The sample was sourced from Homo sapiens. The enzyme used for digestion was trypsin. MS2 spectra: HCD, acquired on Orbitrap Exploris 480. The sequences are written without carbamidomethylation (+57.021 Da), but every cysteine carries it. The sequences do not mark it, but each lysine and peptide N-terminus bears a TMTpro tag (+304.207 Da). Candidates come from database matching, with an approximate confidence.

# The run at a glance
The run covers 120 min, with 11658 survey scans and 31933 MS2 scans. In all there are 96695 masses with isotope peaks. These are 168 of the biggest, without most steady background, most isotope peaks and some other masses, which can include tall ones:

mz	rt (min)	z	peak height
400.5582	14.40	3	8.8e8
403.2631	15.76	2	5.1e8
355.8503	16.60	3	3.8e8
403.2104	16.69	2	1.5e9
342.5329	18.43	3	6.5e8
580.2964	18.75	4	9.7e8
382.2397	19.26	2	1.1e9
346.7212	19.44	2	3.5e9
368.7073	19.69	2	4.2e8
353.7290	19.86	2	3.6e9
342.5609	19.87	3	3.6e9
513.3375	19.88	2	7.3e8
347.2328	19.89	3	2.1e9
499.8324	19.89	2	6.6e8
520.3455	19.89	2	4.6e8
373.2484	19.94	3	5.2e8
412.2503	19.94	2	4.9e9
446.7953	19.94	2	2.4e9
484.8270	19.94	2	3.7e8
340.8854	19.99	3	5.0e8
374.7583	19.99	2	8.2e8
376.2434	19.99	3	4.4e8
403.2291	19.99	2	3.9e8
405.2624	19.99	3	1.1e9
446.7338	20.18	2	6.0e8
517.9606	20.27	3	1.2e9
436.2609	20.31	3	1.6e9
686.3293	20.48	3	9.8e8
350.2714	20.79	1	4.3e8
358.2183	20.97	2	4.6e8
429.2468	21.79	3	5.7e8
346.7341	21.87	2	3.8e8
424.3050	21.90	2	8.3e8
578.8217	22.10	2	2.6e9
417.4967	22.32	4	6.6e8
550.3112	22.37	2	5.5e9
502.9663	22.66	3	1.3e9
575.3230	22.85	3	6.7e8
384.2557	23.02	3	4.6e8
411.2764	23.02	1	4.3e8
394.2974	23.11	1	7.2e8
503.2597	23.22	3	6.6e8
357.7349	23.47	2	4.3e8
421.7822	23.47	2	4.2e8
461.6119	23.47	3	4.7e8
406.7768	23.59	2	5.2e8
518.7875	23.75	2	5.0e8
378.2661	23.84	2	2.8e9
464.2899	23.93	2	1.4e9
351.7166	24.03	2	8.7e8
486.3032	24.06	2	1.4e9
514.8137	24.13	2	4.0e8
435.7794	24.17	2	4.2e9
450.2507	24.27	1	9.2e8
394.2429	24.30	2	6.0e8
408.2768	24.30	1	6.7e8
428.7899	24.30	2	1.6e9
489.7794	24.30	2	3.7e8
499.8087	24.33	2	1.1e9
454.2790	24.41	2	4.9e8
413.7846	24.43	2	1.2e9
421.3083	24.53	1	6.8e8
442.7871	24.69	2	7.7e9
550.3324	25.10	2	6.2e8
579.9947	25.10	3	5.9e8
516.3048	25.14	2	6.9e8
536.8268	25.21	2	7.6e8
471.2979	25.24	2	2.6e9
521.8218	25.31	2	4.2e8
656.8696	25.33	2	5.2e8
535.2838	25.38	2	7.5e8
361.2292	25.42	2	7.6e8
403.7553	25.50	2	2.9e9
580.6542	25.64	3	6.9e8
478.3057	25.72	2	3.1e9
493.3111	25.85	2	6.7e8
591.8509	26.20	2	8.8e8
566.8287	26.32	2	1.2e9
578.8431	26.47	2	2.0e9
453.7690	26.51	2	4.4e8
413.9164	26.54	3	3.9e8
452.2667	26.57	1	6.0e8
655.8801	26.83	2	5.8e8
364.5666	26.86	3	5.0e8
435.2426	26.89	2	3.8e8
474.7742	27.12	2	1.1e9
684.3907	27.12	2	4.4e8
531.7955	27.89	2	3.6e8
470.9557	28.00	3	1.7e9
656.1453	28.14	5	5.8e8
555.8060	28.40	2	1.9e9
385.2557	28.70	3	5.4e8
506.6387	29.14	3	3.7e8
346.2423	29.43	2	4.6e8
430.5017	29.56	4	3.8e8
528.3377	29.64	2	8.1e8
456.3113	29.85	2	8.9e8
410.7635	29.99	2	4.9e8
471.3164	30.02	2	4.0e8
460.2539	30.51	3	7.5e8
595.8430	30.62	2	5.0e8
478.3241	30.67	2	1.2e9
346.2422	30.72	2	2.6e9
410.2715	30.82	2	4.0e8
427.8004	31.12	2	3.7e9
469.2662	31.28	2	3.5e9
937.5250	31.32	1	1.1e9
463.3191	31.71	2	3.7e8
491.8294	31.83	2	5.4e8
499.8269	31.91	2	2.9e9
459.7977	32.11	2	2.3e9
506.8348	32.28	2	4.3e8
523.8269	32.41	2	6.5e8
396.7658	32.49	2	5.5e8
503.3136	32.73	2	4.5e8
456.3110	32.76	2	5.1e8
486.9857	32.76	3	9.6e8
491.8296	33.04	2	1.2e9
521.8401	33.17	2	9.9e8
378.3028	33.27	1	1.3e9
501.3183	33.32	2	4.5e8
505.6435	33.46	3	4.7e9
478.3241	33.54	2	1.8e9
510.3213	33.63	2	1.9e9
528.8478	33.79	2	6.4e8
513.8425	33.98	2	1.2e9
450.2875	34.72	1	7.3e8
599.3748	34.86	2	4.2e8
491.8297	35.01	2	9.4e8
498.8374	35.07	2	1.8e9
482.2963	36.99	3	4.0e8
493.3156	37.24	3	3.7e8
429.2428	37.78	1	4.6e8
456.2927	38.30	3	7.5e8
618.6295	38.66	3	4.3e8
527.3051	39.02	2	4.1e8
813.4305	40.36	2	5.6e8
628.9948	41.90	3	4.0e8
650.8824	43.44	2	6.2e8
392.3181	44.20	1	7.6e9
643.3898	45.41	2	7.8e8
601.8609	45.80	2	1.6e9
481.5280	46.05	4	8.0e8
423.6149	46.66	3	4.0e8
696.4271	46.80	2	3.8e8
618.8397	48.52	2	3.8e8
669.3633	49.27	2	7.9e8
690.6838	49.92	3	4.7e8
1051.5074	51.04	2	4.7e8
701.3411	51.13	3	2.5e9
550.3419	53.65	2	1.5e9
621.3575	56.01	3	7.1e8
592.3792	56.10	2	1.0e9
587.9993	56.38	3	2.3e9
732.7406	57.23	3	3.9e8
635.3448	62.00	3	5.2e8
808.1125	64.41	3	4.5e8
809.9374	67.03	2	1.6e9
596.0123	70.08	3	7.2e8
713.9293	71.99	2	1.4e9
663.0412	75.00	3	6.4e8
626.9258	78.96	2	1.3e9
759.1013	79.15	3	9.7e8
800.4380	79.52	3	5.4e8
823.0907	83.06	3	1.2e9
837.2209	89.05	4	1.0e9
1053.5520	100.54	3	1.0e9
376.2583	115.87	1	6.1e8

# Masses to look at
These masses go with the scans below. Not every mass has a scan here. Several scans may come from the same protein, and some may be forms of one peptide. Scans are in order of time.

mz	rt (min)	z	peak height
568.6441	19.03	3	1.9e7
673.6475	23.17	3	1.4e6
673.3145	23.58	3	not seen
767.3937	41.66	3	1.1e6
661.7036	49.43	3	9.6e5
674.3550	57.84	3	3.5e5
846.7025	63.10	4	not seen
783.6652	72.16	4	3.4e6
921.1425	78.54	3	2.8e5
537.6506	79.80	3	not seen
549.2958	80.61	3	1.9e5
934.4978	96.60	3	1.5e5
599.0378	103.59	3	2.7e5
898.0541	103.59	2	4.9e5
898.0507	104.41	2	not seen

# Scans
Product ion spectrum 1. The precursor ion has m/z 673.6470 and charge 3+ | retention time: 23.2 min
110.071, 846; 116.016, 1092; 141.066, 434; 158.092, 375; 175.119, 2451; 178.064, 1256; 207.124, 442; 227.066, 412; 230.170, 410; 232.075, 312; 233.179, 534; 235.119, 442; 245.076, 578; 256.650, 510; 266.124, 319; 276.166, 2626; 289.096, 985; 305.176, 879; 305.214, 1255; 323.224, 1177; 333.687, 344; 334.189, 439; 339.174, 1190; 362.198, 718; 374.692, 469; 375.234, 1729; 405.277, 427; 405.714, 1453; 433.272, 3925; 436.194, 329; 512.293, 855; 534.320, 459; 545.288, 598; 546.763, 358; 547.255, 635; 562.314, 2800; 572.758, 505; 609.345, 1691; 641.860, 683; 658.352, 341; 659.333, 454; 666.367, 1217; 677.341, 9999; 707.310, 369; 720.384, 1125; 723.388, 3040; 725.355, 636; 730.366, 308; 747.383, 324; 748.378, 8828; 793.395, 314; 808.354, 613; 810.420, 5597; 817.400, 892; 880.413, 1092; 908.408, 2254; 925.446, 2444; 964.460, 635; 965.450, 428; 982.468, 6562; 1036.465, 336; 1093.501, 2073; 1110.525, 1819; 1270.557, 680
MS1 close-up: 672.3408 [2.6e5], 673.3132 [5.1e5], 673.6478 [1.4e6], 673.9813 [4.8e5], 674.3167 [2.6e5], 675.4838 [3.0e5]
Peak assignments: 677.34 b3 | 748.38 b4 | 982.47 y10 | 810.42 y8 | 433.27 b1 | 723.39 y7 | 562.31 b2 | 276.17 y2 | 175.12 y1 | 925.45 y9 | 908.41 b5 | 1110.53 y11 | 375.23 y3 | 609.35 y5 | 405.71 y8++ | 305.21 cleaved tag | 666.37 y6 | 720.38 a4 | 880.41 a5 | 289.10 internal CQ | 305.18 y5++ | 512.29 y4 | 110.07 imm H | 362.20 y7++ | 1270.56 y12 | 964.46 y10-H2O | 547.26 y11-NH3++ | 545.29 b2-NH3 | 245.08 internal ED | 256.65 y4++ | 534.32 a2 | 659.33 b3-H2O | 235.12 internal PH | 207.12 internal PH-CO | 334.19 internal PHV | 965.45 y10-NH3 | 405.28 a1 | 227.07 internal ED-H2O | 158.09 y1-NH3 | 546.76 y11-H2O++ | 333.69 y6++ | 1036.47 b6 | 793.40 y8-NH3 | 232.08 internal AC | 730.37 b4-H2O
Rank 1: QEDACQGDSGGPHVTR at M+1 (prob. 99%)
Protein: Coagulation factor X (F10, P00742)

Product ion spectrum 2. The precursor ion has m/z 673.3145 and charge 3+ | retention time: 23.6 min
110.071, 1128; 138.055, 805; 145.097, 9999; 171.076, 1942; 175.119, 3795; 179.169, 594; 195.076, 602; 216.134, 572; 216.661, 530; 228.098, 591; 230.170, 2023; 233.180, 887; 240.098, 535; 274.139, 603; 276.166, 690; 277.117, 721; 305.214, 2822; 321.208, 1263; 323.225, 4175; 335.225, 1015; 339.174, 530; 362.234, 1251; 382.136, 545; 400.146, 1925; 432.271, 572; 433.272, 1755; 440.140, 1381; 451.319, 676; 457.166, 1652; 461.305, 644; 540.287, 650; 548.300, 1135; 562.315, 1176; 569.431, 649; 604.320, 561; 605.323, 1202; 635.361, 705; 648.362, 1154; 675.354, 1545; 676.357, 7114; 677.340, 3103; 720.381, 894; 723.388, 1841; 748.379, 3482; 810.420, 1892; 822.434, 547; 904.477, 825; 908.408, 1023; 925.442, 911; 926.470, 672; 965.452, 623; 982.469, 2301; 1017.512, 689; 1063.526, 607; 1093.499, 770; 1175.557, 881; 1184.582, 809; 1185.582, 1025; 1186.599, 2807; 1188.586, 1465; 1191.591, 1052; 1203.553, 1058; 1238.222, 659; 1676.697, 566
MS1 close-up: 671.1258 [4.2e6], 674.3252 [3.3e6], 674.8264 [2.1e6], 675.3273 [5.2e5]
Peak assignments: 175.12 y1 | 748.38 b4 | 677.34 b3 | 305.21 cleaved tag | 982.47 y10 | 810.42 y8 | 723.39 y7 | 433.27 b1 | 562.32 b2 | 648.36 y6-H2O | 110.07 imm H | 908.41 b5 | 925.44 y9 | 720.38 a4 | 276.17 y2
Rank 1: QEDACQGDSGGPHVTR (prob. 99%)
Protein: Coagulation factor X (F10, P00742)

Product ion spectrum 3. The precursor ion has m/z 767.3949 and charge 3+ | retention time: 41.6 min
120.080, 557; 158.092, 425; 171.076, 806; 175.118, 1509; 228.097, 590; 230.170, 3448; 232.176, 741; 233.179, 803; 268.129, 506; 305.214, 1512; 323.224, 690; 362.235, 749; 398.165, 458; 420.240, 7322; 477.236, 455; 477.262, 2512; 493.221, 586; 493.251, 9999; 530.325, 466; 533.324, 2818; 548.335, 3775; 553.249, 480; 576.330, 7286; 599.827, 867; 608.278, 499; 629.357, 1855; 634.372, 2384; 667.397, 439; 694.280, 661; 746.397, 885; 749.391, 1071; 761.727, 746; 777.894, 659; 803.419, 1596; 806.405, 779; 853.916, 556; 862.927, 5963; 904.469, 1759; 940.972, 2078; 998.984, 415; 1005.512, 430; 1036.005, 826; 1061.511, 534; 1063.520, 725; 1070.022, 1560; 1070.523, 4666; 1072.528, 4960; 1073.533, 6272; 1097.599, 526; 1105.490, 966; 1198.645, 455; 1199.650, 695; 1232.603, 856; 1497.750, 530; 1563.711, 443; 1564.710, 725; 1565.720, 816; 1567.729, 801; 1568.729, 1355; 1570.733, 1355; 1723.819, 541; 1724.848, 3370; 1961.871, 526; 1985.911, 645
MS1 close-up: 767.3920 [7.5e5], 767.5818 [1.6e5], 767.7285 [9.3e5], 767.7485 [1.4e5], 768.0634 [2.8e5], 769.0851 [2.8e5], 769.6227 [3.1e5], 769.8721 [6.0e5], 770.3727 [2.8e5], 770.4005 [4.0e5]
Peak assignments: none
Rank 1: no reliable match

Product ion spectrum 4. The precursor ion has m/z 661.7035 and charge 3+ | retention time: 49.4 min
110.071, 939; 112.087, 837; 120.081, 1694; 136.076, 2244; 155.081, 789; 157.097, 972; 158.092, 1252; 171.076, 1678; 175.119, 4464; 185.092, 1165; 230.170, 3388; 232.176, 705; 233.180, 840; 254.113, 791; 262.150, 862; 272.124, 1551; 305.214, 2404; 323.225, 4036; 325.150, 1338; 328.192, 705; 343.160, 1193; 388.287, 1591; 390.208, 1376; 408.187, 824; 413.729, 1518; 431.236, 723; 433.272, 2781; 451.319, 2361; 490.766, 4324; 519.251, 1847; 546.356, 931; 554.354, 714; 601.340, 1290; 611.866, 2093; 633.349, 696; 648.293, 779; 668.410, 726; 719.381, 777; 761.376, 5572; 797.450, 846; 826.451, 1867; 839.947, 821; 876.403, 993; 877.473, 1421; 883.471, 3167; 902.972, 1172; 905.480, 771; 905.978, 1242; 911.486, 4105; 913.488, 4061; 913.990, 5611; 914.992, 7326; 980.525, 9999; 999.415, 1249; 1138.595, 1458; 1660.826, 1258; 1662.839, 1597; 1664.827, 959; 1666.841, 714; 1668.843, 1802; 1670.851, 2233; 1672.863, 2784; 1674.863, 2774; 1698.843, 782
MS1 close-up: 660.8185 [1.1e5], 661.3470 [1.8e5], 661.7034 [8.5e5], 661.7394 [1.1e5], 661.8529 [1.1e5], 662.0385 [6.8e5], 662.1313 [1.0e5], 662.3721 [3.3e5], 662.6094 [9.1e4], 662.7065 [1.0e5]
Peak assignments: 761.38 y6 | 175.12 y1 | 433.27 b1 | 305.21 cleaved tag | 611.87 b5++ | 519.25 y4 | 390.21 y3 | 158.09 y1-NH3 | 876.40 y7 | 546.36 b2 | 262.15 y2 | 797.45 b8++ | 112.09 imm R-NH3 | 648.29 y5 | 719.38 y9++ | 668.41 b6++ | 554.35 b4++
Rank 1: QIEKDLEEQSR (prob. 99%)
Protein: DCC-interacting protein 13-alpha (APPL1, Q9UKG1)

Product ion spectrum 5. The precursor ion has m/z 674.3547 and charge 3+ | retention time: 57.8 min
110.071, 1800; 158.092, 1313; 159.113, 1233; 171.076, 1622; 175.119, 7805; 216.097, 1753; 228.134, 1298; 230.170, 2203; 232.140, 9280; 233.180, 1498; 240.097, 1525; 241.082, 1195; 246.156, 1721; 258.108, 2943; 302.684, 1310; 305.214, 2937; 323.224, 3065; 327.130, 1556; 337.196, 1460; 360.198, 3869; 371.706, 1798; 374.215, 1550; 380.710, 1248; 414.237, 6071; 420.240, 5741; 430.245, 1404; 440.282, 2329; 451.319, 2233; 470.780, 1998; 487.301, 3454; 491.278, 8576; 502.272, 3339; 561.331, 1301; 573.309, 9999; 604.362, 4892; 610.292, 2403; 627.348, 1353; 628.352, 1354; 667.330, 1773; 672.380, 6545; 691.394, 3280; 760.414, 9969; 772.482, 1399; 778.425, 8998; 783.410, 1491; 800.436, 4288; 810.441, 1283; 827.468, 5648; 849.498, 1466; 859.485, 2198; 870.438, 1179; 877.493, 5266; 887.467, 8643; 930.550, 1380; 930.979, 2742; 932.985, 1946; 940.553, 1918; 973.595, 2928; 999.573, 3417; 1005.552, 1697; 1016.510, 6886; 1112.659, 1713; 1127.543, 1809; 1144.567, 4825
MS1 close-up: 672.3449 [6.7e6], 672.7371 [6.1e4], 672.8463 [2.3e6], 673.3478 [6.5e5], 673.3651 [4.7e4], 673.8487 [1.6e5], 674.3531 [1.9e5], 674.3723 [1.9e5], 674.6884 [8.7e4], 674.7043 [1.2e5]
Peak assignments: 573.31 y5 | 760.41 b5-H2O | 778.43 b5 | 887.47 y8 | 491.28 b2 | 175.12 y1 | 1016.51 y9 | 672.38 y6 | 420.24 b1 | 877.49 b6 | 604.36 b3 | 1144.57 y10 | 800.44 y7 | 502.27 y4 | 691.39 b4 | 258.11 internal QE | 305.21 cleaved tag | 859.49 b6-H2O | 1127.54 y10-NH3 | 216.10 internal SQ | 246.16 y2 | 1005.55 b7 | 374.22 y3 | 240.10 internal QE-H2O | 783.41 y7-NH3 | 849.50 a6 | 158.09 y1-NH3 | 228.13 internal VQ | 870.44 y8-NH3
Rank 1: DALSSVQESQVAQQAR (prob. 99%)
Protein: Apolipoprotein C-III (APOC3, P02656)

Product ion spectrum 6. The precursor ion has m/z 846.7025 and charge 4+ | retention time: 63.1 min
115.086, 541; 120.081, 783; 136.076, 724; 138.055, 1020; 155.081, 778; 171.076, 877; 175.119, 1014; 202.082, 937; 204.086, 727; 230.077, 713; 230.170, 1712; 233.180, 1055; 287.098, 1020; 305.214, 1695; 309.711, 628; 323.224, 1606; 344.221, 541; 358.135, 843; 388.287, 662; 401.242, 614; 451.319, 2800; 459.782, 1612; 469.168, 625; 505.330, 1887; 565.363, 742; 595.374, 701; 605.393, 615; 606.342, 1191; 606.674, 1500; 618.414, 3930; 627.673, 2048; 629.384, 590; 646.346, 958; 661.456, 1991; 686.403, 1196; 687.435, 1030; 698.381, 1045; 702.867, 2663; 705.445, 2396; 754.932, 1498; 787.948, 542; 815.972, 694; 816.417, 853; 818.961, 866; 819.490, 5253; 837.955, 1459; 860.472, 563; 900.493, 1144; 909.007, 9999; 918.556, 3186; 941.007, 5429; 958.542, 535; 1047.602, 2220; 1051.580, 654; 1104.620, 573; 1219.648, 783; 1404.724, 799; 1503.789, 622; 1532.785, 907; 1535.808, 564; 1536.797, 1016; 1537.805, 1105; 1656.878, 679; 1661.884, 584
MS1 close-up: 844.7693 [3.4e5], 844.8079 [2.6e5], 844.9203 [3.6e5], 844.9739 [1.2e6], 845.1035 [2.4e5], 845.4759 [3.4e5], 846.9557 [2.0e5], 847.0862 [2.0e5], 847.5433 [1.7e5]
Peak assignments: 909.01 y13-CH4SO++ | 941.01 y13++ | 819.49 b5 | 618.41 b3 | 918.56 b6 | 451.32 y1 | 705.45 b4 | 1047.60 b7 | 627.67 y13+++ | 661.46 y3 | 505.33 b2 | 305.21 cleaved tag | 754.93 y10++ | 686.40 y9++ | 687.44 b4-H2O | 287.10 internal GDN | 202.08 internal SN | 818.96 y11++ | 358.14 internal GDNA | 1404.72 b11 | 1219.65 b9 | 230.08 internal DN | 1503.79 b12 | 629.38 y8++ | 1104.62 b8
Rank 1: SLLSNVEGDNAVPM(ox)QHNNRPTQPLK (prob. 99%)
Protein: Carbonic anhydrase 1 (CA1, P00915)

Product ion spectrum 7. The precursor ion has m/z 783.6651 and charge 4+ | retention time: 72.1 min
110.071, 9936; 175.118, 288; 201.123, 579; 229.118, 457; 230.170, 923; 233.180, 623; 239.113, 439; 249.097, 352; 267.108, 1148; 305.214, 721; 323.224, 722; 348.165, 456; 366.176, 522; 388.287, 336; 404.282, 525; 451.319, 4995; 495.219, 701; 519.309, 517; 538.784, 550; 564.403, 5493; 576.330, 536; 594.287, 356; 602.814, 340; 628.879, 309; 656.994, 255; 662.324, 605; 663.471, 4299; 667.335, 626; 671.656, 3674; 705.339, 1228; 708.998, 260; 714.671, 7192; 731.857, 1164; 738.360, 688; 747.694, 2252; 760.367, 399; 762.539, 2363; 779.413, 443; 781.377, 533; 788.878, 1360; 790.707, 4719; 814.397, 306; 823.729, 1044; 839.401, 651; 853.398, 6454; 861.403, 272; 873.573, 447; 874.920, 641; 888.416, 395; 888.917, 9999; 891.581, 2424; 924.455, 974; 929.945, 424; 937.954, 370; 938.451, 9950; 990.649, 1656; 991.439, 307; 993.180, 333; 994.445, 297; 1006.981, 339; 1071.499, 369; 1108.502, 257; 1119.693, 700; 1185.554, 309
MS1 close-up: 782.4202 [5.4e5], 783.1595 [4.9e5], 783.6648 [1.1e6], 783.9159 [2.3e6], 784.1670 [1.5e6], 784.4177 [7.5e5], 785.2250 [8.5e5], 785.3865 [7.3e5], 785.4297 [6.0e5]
Peak assignments: 888.92 b14++ | 938.45 b15++ | 110.07 imm H | 714.67 b17+++ | 853.40 b13++ | 564.40 y2 | 451.32 y1 | 790.71 b19+++ | 663.47 y3 | 671.66 b16+++ | 891.58 y5 | 762.54 y4 | 747.69 b18+++ | 990.65 y6 | 788.88 b12++ | 731.86 b10++ | 267.11 internal HE | 823.73 b20+++ | 305.21 cleaved tag | 495.22 internal HEVE | 1119.69 y7 | 667.34 b9++ | 201.12 internal EV-CO | 538.78 b7++ | 576.33 b3 | 404.28 b1 | 366.18 internal VHE | 519.31 y11+++ | 229.12 internal EV | 348.17 internal VHE-H2O | 873.57 y5-H2O | 779.41 precursor-NH3++++ | 239.11 internal HE-CO | 929.95 b15-NH3++ | 760.37 b11++ | 1071.50 b17++ | 249.10 internal HE-H2O | 602.81 b8++ | 1006.98 b16++ | 628.88 y8++ | 1185.55 b19++
Rank 1: VGDRNTEQEEGGEAVHEVEVVIK (prob. 99%)
Protein: Coagulation factor X (F10, P00742)

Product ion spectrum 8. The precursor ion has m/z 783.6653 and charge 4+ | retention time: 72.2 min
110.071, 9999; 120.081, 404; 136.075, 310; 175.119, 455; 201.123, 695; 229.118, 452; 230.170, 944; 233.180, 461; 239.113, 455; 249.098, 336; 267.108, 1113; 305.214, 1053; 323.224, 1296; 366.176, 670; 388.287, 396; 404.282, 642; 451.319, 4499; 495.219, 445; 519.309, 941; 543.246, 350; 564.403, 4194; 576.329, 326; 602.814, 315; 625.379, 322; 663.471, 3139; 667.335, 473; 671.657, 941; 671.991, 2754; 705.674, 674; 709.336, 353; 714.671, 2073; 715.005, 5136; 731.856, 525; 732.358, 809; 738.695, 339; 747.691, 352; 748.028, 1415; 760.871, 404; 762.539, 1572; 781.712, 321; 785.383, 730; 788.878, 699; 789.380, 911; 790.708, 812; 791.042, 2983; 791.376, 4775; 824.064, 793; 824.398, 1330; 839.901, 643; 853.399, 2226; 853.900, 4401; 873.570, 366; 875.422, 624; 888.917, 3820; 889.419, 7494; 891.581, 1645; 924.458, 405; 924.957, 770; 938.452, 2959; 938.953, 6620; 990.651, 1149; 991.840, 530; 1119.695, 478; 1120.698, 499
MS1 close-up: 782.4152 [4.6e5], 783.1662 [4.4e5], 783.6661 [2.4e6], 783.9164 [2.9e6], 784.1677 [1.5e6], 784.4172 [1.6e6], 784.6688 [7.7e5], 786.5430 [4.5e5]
The same precursor as scan 7 and at about the same time. Shared peaks include scan 7's y1, y2, y3, y4, y5, y6, y7 and y11+++.
Peak assignments: 110.07 imm H | 889.42 b14++ 13C | 715.01 b17+++ 13C | 451.32 y1 | 853.90 b13++ 13C | 564.40 y2 | 888.92 b14++ | 663.47 y3 | 938.45 b15++ | 853.40 b13++ | 714.67 b17+++ | 891.58 y5 | 762.54 y4 | 990.65 y6 | 267.11 internal HE | 305.21 cleaved tag | 519.31 y11+++ | 671.66 b16+++ | 789.38 b12++ 13C | 790.71 b19+++ | 732.36 b10++ 13C | 788.88 b12++ | 201.12 internal EV-CO | 366.18 internal VHE | 404.28 b1 | 731.86 b10++ | 1120.70 y7 13C | 1119.70 y7 | 667.34 b9++ | 239.11 internal HE-CO | 229.12 internal EV | 495.22 internal HEVE | 873.57 y5-H2O | 747.69 b18+++ | 249.10 internal HE-H2O | 576.33 b3 | 602.81 b8++
Rank 1: VGDRNTEQEEGGEAVHEVEVVIK (prob. 99%)
Protein: Coagulation factor X (F10, P00742)

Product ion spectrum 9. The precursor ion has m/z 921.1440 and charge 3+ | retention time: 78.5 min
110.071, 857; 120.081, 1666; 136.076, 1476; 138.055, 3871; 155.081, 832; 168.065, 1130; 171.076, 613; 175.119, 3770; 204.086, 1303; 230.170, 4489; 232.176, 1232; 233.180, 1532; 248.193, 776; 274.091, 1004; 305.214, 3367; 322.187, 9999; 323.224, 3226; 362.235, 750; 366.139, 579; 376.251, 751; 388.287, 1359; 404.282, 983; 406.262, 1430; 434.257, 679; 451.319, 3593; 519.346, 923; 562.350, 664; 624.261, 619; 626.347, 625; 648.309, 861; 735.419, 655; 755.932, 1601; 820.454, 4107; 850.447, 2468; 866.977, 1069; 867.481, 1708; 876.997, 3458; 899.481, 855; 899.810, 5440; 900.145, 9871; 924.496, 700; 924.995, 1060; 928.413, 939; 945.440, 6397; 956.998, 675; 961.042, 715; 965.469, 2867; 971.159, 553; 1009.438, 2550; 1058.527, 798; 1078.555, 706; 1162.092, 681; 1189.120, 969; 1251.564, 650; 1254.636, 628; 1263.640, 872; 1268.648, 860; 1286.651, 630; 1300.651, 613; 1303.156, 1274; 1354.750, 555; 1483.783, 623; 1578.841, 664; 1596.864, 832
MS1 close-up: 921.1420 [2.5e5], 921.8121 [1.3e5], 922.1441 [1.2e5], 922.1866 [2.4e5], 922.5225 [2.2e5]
Peak assignments: 322.19 y2 | 900.15 precursor-CH4SO+++ 13C | 945.44 y8-CH4SO | 899.81 precursor-CH4SO+++ | 820.45 b9++ | 175.12 y1 | 877.00 b10++ | 305.21 cleaved tag | 965.47 b6 | 1009.44 y8 | 850.45 b5 | 120.08 imm F | 755.93 b8++ | 406.26 b1 | 519.35 b2 | 648.31 y5-CH4SO | 1058.53 y9-CH4SO | 961.04 b12++ | 1078.56 b7 | 735.42 b4 | 1251.56 y10
Rank 1: TLSEDDLKEIPAEQM(ox)DFR (prob. 99%)
Protein: Myosin light chain kinase, smooth muscle (MYLK, Q15746)

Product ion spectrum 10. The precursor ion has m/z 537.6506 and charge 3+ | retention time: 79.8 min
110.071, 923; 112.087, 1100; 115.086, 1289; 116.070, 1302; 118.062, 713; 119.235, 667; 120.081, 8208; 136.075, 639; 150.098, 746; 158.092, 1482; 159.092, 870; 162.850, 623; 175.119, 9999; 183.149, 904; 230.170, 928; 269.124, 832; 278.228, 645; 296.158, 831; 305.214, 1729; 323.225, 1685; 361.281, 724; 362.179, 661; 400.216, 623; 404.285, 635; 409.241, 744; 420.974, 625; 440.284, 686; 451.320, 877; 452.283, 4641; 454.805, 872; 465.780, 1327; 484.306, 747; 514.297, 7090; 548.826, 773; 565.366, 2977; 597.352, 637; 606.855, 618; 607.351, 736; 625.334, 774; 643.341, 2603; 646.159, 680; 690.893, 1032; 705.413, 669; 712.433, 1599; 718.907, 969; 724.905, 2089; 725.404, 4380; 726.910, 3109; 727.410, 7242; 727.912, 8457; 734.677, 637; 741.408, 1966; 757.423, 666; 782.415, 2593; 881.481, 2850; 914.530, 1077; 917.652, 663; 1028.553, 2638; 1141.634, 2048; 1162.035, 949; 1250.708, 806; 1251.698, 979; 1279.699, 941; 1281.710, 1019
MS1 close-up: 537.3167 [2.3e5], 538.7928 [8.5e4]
Peak assignments: 175.12 y1 | 120.08 imm F | 514.30 y4 | 452.28 b1 | 565.37 b2 | 881.48 y7-NH3 | 1028.55 y8-NH3 | 643.34 y5 | 782.42 y6-NH3 | 1141.63 y9-NH3 | 305.21 cleaved tag | 712.43 b3 | 158.09 y1-NH3 | 112.09 imm R-NH3 | 625.33 y5-H2O | 548.83 b6++ | 484.31 b5++ | 597.35 b7++ | 400.22 y3-NH3
Rank 1: FLFVREPLER at M+1 (prob. 99%)
Protein: Carbohydrate sulfotransferase 14 (CHST14, Q8NCH0)

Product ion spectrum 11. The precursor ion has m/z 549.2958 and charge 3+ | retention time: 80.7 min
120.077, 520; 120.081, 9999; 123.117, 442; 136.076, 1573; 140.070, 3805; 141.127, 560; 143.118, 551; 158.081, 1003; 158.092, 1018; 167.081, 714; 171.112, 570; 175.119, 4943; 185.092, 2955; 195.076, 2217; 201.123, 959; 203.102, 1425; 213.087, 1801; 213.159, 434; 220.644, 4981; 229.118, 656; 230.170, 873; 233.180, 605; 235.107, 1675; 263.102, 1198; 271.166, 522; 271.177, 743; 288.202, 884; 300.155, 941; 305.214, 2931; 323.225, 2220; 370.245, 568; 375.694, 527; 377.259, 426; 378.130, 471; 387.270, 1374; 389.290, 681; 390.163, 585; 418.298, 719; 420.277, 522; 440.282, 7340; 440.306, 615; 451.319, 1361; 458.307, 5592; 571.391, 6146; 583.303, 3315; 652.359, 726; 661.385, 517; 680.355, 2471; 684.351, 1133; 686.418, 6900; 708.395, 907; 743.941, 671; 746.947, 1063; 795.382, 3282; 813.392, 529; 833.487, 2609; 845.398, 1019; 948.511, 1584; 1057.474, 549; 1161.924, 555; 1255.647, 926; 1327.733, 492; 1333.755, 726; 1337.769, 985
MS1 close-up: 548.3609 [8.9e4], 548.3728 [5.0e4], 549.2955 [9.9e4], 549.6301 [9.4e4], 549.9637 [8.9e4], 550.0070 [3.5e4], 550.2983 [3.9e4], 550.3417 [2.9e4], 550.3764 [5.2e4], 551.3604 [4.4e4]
Peak assignments: 120.08 imm F | 686.42 y6 | 571.39 y5 | 458.31 y4 | 175.12 y1 | 795.38 b4-H2O | 305.21 cleaved tag | 833.49 y7 | 680.36 b3-H2O | 235.11 internal DF-CO | 948.51 y8 | 136.08 imm Y | 387.27 y3 | 263.10 internal DF | 158.09 y1-NH3 | 201.12 internal DI-CO | 300.16 internal DIA | 288.20 y2 | 271.18 y2-NH3 | 229.12 internal DI | 171.11 internal AV | 370.25 y3-NH3 | 143.12 internal AV-CO | 1057.47 b6-H2O | 813.39 b4 | 378.13 internal DFD | 213.16 internal VL
Rank 1: ETYDFDIAVLR (prob. 99%)
Protein: Coagulation factor X (F10, P00742)

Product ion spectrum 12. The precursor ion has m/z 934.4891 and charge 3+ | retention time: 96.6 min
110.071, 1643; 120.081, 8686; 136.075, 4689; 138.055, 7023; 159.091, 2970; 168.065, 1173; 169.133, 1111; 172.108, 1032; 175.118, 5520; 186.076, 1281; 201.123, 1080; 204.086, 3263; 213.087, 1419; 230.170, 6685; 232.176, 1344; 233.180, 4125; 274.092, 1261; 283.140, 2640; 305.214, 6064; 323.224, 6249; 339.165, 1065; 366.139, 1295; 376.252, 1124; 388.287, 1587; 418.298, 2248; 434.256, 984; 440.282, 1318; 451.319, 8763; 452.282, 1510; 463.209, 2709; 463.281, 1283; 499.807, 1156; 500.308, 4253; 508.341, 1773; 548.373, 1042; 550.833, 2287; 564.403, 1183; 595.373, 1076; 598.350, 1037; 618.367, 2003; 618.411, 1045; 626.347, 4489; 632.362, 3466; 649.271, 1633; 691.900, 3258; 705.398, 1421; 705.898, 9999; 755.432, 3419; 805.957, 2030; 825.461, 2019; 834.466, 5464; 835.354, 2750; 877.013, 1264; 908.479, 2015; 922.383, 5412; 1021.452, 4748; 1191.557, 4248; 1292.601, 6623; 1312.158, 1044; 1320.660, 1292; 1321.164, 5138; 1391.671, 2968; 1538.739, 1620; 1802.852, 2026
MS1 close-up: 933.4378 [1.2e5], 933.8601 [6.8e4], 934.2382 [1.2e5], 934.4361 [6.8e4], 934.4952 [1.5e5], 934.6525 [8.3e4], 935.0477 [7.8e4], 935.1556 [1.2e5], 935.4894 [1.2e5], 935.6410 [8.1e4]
Peak assignments: 705.90 b6++ | 120.08 imm F | 1292.60 y12 | 305.21 cleaved tag | 175.12 y1 | 834.47 b9++ | 922.38 y8 | 1021.45 y9 | 136.08 imm Y | 500.31 b3++ | 1191.56 y11 | 632.36 b5++ | 755.43 b7++ | 159.09 imm W | 1391.67 y13 | 835.35 y7 | 463.21 y4 | 550.83 b4++ | 805.96 b8++ | 1802.85 y16 | 825.46 b9-H2O++ | 649.27 y6 | 1538.74 y14 | 452.28 b1 | 201.12 internal VT
Rank 1: FKDTYFVTGIVSWGEGCAR (prob. 99%)
Protein: Coagulation factor X (F10, P00742)

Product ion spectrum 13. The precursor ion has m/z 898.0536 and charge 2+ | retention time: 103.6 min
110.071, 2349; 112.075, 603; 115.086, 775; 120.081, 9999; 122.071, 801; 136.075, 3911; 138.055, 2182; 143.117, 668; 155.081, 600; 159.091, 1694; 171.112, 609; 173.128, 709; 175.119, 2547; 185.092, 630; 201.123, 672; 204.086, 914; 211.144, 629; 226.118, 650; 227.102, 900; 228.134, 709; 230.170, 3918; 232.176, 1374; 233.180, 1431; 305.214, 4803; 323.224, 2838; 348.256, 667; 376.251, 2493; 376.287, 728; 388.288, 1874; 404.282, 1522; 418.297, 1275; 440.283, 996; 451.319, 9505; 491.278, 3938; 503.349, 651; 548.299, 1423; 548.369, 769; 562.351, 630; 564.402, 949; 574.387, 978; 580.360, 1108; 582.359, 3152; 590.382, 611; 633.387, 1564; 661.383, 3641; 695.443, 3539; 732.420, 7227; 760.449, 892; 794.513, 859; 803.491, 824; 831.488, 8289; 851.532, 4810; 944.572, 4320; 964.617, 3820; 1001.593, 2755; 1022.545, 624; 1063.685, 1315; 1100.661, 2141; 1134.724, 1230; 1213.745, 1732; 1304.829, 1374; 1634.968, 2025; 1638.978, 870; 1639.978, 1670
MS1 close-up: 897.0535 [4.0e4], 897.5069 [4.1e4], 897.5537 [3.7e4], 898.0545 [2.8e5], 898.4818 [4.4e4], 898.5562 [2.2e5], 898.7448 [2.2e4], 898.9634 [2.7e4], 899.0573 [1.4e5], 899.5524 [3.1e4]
Peak assignments: 451.32 y1 | 831.49 b6 | 732.42 b5 | 851.53 y5 | 305.21 cleaved tag | 944.57 b7 | 491.28 b2 | 964.62 y6 | 661.38 b4 | 695.44 y3 | 582.36 y2 | 1001.59 b8 | 376.25 b1 | 1100.66 b9 | 1213.75 b10 | 633.39 a4 | 548.30 b3 | 1304.83 y10 | 1063.69 y7 | 1134.72 y8 | 794.51 y4 | 803.49 a6 | 143.12 internal GL-CO | 348.26 a1 | 171.11 internal GL
Rank 1: ADGLAVIGVLMK (prob. 99%)
Protein: Carbonic anhydrase 1 (CA1, P00915)

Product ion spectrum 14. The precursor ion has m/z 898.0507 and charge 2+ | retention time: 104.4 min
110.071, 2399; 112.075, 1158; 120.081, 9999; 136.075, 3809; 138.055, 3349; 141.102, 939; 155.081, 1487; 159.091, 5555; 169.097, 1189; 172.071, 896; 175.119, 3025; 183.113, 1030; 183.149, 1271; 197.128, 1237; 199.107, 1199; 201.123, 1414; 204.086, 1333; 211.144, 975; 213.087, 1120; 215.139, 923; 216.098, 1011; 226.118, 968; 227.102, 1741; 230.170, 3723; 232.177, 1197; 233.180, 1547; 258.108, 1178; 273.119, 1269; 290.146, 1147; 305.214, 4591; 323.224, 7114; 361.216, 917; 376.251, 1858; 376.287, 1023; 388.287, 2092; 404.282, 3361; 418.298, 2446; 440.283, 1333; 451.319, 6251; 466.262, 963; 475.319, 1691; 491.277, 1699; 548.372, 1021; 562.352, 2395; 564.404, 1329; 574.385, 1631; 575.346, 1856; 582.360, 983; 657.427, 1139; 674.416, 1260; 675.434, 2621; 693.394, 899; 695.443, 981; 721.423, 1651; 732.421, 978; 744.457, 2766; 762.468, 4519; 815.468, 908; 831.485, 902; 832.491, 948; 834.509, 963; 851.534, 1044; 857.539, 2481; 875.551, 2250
The same precursor as scan 13. Recurring here: scan 13's b1, b2, b5, b6, y1, y2, y3 and y5.
Peak assignments: 451.32 y1 | 305.21 cleaved tag | 376.25 b1 | 491.28 b2 | 851.53 y5 | 582.36 y2 | 695.44 y3 | 732.42 b5 | 834.51 y5-NH3 | 832.49 b6 13C | 831.49 b6
Rank 1: ADGLAVIGVLMK (prob. 90%)
Protein: Carbonic anhydrase 1 (CA1, P00915)

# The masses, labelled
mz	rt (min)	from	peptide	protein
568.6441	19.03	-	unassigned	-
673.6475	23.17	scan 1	QEDACQGDSGGPHVTR at M+1	F10
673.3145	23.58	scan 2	QEDACQGDSGGPHVTR	F10
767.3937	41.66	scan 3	unassigned	-
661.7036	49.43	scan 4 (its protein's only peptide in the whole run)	QIEKDLEEQSR	APPL1 (rests on one peptide)
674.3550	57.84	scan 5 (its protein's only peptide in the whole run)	DALSSVQESQVAQQAR	APOC3 (rests on one peptide)
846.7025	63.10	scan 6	SLLSNVEGDNAVPM(ox)QHNNRPTQPLK	CA1
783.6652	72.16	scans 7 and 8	VGDRNTEQEEGGEAVHEVEVVIK	F10
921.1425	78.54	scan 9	TLSEDDLKEIPAEQM(ox)DFR	MYLK
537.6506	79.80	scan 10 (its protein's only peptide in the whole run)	FLFVREPLER at M+1	CHST14 (rests on one peptide)
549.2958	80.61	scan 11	ETYDFDIAVLR	F10
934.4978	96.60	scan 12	FKDTYFVTGIVSWGEGCAR	F10
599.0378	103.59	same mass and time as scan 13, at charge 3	ADGLAVIGVLMK	CA1
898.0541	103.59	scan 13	ADGLAVIGVLMK	CA1
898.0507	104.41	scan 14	ADGLAVIGVLMK	CA1

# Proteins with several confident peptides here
- Scans 1, 2, 7, 8, 11 and 12: 4 peptides of Coagulation factor X (F10, P00742). These scans cover residues 288-310, 317-327 and 411-445 of its 488 residues.
- Scans 6, 13 and 14: 2 peptides of Carbonic anhydrase 1 (CA1, P00915). These scans cover residues 139-150 and 229-253 of its 261 residues.